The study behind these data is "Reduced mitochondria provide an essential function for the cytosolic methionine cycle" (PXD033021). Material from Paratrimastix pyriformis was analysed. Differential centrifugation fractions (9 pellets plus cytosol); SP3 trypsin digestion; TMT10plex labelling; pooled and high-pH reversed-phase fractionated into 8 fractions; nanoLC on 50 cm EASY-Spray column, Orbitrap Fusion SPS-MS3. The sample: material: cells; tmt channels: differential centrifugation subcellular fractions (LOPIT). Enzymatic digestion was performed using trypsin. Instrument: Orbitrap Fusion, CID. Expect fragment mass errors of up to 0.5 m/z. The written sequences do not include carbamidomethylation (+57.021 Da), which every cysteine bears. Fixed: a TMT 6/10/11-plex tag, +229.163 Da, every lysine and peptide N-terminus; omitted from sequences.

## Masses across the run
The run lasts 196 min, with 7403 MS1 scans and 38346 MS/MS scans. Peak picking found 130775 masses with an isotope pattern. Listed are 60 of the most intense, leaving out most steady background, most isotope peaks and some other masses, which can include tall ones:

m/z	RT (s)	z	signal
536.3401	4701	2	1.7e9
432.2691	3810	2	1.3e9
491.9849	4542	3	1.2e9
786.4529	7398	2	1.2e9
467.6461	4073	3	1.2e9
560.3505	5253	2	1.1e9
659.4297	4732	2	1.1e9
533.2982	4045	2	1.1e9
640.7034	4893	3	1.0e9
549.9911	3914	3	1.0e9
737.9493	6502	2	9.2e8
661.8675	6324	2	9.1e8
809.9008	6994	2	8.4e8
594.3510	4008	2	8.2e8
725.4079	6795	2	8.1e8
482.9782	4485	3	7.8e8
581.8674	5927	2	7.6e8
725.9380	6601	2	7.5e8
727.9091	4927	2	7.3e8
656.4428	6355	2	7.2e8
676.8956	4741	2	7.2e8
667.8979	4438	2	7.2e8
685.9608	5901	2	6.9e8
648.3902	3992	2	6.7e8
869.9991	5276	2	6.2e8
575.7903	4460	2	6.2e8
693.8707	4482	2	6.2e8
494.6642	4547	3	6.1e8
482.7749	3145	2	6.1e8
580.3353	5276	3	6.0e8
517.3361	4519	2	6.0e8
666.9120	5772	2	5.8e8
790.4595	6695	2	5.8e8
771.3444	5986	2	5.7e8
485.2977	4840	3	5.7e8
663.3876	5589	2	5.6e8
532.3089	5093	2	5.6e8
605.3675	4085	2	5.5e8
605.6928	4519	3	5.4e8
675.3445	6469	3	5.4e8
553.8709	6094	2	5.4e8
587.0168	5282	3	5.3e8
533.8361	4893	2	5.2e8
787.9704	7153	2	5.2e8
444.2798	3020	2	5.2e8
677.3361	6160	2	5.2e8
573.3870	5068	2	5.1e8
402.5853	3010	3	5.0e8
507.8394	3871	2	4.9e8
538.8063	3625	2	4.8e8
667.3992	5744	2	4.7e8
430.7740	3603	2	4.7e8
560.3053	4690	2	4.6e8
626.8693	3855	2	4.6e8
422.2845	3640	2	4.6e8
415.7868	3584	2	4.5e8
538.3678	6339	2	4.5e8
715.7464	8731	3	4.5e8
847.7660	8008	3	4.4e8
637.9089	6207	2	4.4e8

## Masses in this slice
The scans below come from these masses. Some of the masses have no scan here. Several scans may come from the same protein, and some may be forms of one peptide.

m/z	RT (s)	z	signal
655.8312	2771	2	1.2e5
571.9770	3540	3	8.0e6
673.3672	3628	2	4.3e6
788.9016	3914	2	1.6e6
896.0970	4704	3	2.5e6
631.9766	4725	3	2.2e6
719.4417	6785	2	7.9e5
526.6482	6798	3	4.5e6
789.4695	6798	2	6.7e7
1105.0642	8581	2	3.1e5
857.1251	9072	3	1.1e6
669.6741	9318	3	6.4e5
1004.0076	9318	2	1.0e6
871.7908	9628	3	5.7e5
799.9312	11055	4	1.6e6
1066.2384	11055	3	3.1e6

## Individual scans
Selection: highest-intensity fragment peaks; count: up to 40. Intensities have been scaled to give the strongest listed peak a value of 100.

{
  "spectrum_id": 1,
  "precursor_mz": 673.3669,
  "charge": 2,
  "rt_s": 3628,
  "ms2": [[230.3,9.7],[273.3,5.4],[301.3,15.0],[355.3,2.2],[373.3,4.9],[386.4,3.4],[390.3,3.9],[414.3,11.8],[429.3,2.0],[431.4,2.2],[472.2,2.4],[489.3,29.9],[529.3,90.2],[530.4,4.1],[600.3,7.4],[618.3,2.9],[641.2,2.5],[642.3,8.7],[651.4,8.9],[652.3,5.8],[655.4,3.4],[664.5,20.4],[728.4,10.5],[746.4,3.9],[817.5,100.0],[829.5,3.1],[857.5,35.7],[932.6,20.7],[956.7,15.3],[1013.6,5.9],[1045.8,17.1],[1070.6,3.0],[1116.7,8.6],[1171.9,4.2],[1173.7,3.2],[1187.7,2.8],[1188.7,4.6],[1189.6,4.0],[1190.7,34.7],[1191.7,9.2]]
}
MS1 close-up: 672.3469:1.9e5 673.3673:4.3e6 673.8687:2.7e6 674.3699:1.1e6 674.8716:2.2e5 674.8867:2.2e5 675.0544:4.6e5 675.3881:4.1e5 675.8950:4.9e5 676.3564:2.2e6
Ranking:
* AIDAQEVGGTR - 0.99
Source protein: CCT-theta (PAPYR_2880, A0ABQ8UNA1)
Assigned peaks: y8 817.5, b3 529.3, b6 857.5, y5 489.3, y9 932.6, prec-H2O++ 664.5, y10 1045.8, b7 956.7, b1 301.3, b2 414.3, b5 or y7-H2O 728.4, b8 1013.6, a1 273.3, y4-NH3 373.3, b3 isotope 530.4, y4 390.3, y7 746.4, a2 386.4, a6 829.5, b9 1070.6, y6 618.3

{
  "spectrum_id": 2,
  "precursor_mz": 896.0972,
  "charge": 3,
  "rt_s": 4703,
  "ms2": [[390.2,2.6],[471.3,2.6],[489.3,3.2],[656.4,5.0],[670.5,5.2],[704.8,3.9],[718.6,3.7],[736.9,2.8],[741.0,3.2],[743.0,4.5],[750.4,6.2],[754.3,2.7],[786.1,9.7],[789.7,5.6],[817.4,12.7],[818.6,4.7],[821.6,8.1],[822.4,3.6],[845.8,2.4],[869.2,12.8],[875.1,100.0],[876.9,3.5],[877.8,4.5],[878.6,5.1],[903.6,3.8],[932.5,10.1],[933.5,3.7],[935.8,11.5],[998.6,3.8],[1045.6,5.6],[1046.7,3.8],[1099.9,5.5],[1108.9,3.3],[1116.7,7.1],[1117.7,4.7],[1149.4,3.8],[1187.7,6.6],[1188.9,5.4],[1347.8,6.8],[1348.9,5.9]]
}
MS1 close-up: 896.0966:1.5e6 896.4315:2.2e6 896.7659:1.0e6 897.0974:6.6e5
Compared with scan 1, this peptide measures about 1340.55 Da heavier. Recurring here: that scan's y4, y5, y8, y9 and y10.
Ranking:
* LGAPTAEEM[Oxidation]GHCAAIDAQEVGGTR - 0.99
Source protein: CCT-theta (PAPYR_2880, A0ABQ8UNA1)
Assigned peaks: b15-H2O++ 869.2, y8 817.4, b16++ 935.8, y9 932.5, b13++ 786.1, b14++ 821.6, y11 1116.7, y13 1347.8, y12 1187.7, b12++ 750.4, y13 isotope 1348.9, y10 1045.6, y12 isotope 1188.9, b11++ 670.5, y8 isotope 818.6, y11 isotope 1117.7, y14++ 743.0, y10 isotope 1046.7, b8 998.6, y9 isotope 933.5, y5 489.3, y4 390.2

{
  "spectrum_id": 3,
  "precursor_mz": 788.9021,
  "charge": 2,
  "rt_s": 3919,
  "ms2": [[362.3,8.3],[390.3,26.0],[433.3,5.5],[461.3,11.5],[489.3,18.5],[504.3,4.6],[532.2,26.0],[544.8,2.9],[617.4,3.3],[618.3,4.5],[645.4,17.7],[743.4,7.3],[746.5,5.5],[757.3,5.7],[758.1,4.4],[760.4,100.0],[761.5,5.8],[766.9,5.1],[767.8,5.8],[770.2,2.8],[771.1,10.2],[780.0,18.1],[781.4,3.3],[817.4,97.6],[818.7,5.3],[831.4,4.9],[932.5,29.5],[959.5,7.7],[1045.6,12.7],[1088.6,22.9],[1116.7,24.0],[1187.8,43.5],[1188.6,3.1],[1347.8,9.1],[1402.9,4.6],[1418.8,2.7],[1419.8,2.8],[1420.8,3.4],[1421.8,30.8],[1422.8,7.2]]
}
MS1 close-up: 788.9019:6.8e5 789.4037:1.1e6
Relative to scan 1, this peptide measures about 231.07 Da heavier. Shared peaks include scan 1's y5, y6, y7, y8, y9 and y10. Shifted by that mass: scan 1's b1 to 532.2 (b3 here), b2 to 645.4 (b4 here), b3 to 760.4 (b5 here), b6 to 1088.6 (b8 here).
Ranking:
* CAAIDAQEVGGTR - 0.99
Source protein: CCT-theta (PAPYR_2880, A0ABQ8UNA1)
Assigned peaks: b5 760.4, y8 817.4, y12 1187.8, y9 932.5, y4 or b1 390.3, b3 532.2, y11 1116.7, b8 1088.6, y5 489.3, prec-H2O++ 780.0, b4 645.4, y10 1045.6, b2 461.3, a1 362.3, b7 959.5, b5-NH3 743.4, b5 isotope 761.5, a2 433.3, y7 746.5, b6 831.4, a3 504.3, b12 1402.9, y6 618.3, a4 617.4, y12 isotope 1188.6

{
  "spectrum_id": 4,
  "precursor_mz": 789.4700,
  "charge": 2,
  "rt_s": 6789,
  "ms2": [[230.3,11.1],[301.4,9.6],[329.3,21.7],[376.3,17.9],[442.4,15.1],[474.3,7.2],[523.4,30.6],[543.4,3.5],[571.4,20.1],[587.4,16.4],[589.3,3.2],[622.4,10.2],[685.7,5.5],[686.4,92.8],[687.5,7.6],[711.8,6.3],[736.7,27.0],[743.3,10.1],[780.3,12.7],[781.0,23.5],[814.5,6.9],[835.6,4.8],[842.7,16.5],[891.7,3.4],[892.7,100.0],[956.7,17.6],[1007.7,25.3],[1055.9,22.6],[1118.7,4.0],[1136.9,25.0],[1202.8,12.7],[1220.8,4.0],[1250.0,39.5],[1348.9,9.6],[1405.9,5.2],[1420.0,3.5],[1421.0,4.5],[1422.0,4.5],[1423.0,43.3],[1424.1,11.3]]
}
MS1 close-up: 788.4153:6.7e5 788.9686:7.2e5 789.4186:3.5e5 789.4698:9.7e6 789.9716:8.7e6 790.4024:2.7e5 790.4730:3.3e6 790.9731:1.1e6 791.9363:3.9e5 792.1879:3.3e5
Ranking:
* VIEDGVNVFK - 0.99
Source protein: CCT-theta (PAPYR_2880, A0ABQ8UNA1)
Assigned peaks: y6 892.7, b4 686.4, y9 1250.0, y2 523.4, y4 736.7, y7 1007.7, y8 1136.9, b8 1055.9, b1 329.3, b3 571.4, y1 376.3, b7 956.7, b6 842.7, b2 442.4, prec-H2O++ 780.3, b9 1202.8, y3 622.4, b5 743.3, a1 301.4, b4 isotope 687.5, a6 814.5, y5 835.6, y8-H2O 1118.7, a3 543.4

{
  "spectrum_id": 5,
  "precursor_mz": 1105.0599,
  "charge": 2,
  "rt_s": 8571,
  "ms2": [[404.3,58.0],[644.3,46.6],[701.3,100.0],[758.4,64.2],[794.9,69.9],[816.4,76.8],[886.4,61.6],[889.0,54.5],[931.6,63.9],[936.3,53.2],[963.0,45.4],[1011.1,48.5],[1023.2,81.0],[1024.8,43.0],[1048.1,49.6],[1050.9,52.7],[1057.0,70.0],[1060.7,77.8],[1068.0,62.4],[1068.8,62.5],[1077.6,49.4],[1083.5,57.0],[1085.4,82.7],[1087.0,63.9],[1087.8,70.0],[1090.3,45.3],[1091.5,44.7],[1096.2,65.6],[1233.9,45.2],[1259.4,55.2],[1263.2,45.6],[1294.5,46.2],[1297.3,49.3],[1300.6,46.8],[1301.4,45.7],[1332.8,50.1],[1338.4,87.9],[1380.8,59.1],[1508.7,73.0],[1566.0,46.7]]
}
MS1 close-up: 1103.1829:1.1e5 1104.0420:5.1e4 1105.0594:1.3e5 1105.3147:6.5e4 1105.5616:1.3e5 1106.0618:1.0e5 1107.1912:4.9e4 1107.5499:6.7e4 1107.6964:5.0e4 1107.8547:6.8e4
Ranking:
* TLAENAGMNFN[Deamidated]DVLSNLR - 0.45
* TLAENAGMN[Deamidated]FNDVLSNLR - 0.40
Positional isomers that this scan does not fully resolve.
Source protein: CCT-theta (PAPYR_2880, A0ABQ8UNA1)
Assigned peaks (best match): y6 701.3, y7 816.4, b12 1508.7, prec-H2O++ 1096.2, b5 758.4, y8 931.6, b7 886.4, y12 1380.8, y14 1566.0, b4 644.3

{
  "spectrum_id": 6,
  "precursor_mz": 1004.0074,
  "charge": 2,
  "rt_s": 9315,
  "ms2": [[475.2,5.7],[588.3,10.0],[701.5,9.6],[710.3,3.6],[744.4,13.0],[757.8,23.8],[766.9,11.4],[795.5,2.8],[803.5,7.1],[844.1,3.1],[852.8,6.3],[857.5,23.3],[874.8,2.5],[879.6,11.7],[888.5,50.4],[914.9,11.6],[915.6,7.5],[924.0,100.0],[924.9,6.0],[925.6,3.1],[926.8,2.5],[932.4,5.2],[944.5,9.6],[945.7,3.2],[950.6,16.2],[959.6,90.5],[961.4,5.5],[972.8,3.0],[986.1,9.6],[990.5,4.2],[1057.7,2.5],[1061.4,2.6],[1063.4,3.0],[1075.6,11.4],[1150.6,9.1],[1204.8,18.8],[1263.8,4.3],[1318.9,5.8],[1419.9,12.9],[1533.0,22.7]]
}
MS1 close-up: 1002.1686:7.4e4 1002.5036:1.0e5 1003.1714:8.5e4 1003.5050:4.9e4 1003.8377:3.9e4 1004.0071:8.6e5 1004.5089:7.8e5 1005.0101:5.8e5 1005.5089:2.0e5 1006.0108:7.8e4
Ranking:
* ATWGVLSMENTIGDAAAA - 0.99
Source protein: CCT-theta (PAPYR_2880, A0ABQ8UNA1)
Assigned peaks: b6 857.5, b12 1533.0, b9 1204.8, b5 744.4, b11 or y15 1419.9, b8 1075.6, y7 or b3 588.3, b7 944.5, y12 1150.6, y10-NH3 915.6, y9 803.5, b10 1318.9, y6 475.2, y10 932.4, y13 1263.8, b7 isotope 945.7, y11 1063.4, b8-H2O 1057.7

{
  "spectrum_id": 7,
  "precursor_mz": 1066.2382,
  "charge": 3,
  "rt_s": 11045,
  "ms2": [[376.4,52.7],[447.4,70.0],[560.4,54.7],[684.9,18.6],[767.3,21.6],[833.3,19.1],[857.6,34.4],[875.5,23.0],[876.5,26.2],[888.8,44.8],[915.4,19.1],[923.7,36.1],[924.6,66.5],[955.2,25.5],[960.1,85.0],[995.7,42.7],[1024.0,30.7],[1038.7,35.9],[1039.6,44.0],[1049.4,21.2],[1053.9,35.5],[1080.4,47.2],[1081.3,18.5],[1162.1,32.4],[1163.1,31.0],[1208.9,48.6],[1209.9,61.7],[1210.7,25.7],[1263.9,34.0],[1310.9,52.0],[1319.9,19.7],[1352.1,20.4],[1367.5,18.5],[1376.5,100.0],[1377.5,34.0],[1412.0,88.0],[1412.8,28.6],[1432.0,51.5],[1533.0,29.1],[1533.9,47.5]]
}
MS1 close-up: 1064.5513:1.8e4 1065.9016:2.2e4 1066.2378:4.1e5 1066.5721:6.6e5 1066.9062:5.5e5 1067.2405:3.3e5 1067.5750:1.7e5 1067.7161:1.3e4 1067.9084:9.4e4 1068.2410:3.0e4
Ranking:
* ATWGVLSMENTIGDAAAAGIYDSLLAK - 0.90
Source protein: CCT-theta (PAPYR_2880, A0ABQ8UNA1)
Assigned peaks: y2 447.4, y3 560.4, y1 376.4, y9 1208.9, b20++ 1080.4, b15++ 888.8, y7 1038.7, b6 857.6, b21++ 1162.1, b19++ 1024.0, b12 1533.0, y6 875.5, y15++ 833.3, b16-H2O++ 915.4

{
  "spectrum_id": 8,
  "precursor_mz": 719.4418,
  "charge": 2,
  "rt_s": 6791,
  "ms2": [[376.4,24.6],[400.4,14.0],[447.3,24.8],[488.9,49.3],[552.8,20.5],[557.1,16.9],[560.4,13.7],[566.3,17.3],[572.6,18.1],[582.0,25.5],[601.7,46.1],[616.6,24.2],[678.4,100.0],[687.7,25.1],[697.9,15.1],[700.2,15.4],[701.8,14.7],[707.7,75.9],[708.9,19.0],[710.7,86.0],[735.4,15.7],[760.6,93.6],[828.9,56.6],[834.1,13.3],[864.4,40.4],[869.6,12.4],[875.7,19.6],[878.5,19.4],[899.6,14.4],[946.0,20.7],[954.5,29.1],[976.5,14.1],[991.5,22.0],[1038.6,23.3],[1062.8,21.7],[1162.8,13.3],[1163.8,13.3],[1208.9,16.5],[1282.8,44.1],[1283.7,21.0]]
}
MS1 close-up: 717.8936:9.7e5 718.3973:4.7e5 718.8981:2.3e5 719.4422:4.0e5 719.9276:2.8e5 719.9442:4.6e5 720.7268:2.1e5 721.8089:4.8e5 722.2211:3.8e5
Compared with scan 7, the neutral mass is about 1758.82 Da lighter. The peaks in common include scan 7's y1, y2, y3, y6 and y7.
Ranking:
* GIYDSLLAK - 0.99
Source protein: CCT-theta (PAPYR_2880, A0ABQ8UNA1)
Assigned peaks: b4 678.4, y5 760.6, prec-H2O++ 710.7, y2 447.3, y1 376.4, y7 1038.6, b7 991.5, b8 1062.8, y6 875.7, b6 878.5, b2 400.4, y3 560.4

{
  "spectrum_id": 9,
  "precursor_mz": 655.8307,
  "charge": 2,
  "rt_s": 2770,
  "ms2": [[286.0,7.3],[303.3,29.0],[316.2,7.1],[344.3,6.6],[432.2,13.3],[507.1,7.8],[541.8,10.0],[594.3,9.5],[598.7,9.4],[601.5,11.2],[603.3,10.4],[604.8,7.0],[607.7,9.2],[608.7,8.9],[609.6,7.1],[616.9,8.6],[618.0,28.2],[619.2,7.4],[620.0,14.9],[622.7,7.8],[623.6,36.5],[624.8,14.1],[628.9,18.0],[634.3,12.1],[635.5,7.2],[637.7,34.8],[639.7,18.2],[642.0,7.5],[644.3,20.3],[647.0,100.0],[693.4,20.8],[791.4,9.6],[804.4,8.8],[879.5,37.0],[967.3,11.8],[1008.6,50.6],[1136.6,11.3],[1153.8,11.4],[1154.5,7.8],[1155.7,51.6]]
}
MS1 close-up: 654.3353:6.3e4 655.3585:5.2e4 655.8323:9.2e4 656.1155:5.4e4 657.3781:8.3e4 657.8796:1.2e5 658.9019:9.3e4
Ranking:
* NYSVGEEQR - 0.99
Source protein: CCT-theta (PAPYR_2880, A0ABQ8UNA1)
Assigned peaks: prec-H2O++ 647.0, b7 1008.6, b6 879.5, y2 303.3, b4 693.4, y3 432.2, y8 967.3, b8 1136.6, b3 594.3, y7 804.4, b2 507.1, y2-NH3 286.0, a1 316.2, b1 344.3

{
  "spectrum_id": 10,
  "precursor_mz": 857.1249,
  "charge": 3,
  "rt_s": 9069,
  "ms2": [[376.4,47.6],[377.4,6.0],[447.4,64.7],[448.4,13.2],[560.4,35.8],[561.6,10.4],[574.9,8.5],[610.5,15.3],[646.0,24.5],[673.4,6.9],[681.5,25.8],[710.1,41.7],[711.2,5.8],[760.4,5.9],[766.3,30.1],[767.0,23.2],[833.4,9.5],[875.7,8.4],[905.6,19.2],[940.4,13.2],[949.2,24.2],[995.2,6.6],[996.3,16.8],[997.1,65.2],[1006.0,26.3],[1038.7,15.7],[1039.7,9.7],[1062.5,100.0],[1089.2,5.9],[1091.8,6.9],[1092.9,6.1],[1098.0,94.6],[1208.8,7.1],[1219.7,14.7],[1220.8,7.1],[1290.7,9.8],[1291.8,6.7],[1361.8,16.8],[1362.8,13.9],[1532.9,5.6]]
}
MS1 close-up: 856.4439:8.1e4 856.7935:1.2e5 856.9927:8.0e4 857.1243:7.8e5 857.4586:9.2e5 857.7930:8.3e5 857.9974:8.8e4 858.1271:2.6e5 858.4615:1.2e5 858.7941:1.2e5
Against scan 7, this peptide measures about 627.34 Da lighter. Shared peaks include that scan's y1, y2, y3, y6, y7, y9 and y15++. Shifted by that mass, divided by the ion's charge: scan 7's b12 to 905.6 (b6 here), b15++ to 574.9 (b9++ here), b19++ to 710.1 (b13++ here), b20++ to 766.3 (b14++ here).
Ranking:
* SMENTIGDAAAAGIYDSLLAK - 0.99
Source protein: CCT-theta (PAPYR_2880, A0ABQ8UNA1)
Assigned peaks: b20++ 1098.0, y18++ 997.1, y2 447.4, y1 376.4, b13++ 710.1, y3 560.4, b14++ 766.3, b12++ 681.5, b11++ 646.0, b17++ 949.2, b6 905.6, b12 1361.8, y7 1038.7, b10++ 610.5, b10 1219.7, b12 isotope 1362.8, y3 isotope 561.6, b11 1290.7, y7 isotope 1039.7, y15++ 833.4, b9++ 574.9, y6 875.7, y9 1208.8, b10 isotope 1220.8, b4-H2O 673.4, b11 isotope 1291.8, y1 isotope 377.4

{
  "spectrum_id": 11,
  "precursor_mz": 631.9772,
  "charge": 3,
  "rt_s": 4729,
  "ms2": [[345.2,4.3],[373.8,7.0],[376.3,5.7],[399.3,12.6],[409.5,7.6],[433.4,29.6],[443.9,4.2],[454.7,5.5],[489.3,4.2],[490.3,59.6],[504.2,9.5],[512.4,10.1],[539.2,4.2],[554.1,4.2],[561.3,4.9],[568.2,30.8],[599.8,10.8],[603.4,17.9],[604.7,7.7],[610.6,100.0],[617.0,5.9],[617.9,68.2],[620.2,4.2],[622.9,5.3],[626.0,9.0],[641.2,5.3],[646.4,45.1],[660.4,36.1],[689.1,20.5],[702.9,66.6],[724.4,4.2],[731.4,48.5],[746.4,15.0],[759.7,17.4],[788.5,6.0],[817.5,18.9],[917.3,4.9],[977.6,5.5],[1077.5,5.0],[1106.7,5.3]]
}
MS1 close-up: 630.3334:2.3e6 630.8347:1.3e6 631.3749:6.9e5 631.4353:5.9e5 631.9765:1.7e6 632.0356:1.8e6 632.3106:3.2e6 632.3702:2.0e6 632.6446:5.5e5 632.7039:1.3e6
Ranking:
* FLAGAGACEM[Oxidation]ELSHR - 0.99
Source protein: CCT-theta (PAPYR_2880, A0ABQ8UNA1)
Assigned peaks: y13++ 702.9, b2 490.3, b7 817.5, y10++ 603.4, y14++ 759.7, b6 746.4, y3 399.3, y4 512.4, prec-H2O+++ 626.0, b7++ 409.5, y6 788.5, b8 977.6, y5 641.2, b9 1106.7, y8 1077.5, y7 917.3, b3 561.3, b8++ 489.3, y8++ 539.2

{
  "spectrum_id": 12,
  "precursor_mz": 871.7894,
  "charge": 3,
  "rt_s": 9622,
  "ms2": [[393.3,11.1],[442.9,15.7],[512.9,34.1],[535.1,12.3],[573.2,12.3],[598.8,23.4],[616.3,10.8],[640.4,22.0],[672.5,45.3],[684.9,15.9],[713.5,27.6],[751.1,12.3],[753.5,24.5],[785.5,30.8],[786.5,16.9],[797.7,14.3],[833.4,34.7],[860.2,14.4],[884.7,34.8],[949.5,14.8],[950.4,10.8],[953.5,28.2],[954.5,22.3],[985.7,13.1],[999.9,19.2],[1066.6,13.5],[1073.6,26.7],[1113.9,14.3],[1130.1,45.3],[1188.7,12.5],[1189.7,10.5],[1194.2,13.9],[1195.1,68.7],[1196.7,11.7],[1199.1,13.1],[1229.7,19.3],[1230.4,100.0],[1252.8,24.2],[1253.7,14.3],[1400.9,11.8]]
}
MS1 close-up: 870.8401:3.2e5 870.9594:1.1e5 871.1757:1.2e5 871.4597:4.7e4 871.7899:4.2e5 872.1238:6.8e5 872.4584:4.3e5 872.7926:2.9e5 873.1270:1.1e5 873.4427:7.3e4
Ranking:
* TGANVIVTGATFGEIAEHFIEAH - 0.99
Source protein: CCT-theta (PAPYR_2880, A0ABQ8UNA1)
Assigned peaks: b5 672.5, b7 884.7, b6 785.5, y8 953.5, y6 753.5, y11 1252.8, b22++ 1229.7, b18++ 999.9, b7++ 442.9, y11 isotope 1253.7, y21++ or b10 1113.9, b21++ 1194.2, y9 1066.6, b8 985.7, y13++ 751.1, b13-H2O 1400.9, b11-H2O 1196.7, b6++ 393.3, y5 616.3

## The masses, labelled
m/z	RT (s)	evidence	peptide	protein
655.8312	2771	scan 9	NYSVGEEQR	CCT-theta (A0ABQ8UNA1)
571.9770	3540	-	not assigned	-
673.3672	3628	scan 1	AIDAQEVGGTR	CCT-theta (A0ABQ8UNA1)
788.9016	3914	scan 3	CAAIDAQEVGGTR	CCT-theta (A0ABQ8UNA1)
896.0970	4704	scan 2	LGAPTAEEM[Oxidation]GHCAAIDAQEVGGTR	CCT-theta (A0ABQ8UNA1)
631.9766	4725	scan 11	FLAGAGACEM[Oxidation]ELSHR	CCT-theta (A0ABQ8UNA1)
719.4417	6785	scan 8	GIYDSLLAK	CCT-theta (A0ABQ8UNA1)
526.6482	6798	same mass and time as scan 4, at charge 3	VIEDGVNVFK	CCT-theta (A0ABQ8UNA1)
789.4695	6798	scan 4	VIEDGVNVFK	CCT-theta (A0ABQ8UNA1)
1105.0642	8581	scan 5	TLAENAGMNFN[Deamidated]DVLSNLR (site uncertain)	CCT-theta (A0ABQ8UNA1)
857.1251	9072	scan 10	SMENTIGDAAAAGIYDSLLAK	CCT-theta (A0ABQ8UNA1)
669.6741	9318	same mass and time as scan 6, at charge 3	ATWGVLSMENTIGDAAAA	CCT-theta (A0ABQ8UNA1)
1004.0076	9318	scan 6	ATWGVLSMENTIGDAAAA	CCT-theta (A0ABQ8UNA1)
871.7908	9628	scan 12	TGANVIVTGATFGEIAEHFIEAH	CCT-theta (A0ABQ8UNA1)
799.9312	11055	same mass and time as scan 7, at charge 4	ATWGVLSMENTIGDAAAAGIYDSLLAK	CCT-theta (A0ABQ8UNA1)
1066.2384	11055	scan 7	ATWGVLSMENTIGDAAAAGIYDSLLAK	CCT-theta (A0ABQ8UNA1)

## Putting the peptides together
- Scans 1, 2, 3, 4, 5, 6, 7, 8, 9, 10, 11 and 12: 12 peptides of CCT-theta (PAPYR_2880, A0ABQ8UNA1). These scans cover residues 256-264, 275-297, 325-348, 382-391, 399-413, 442-459 and 467-493 of its 535 residues.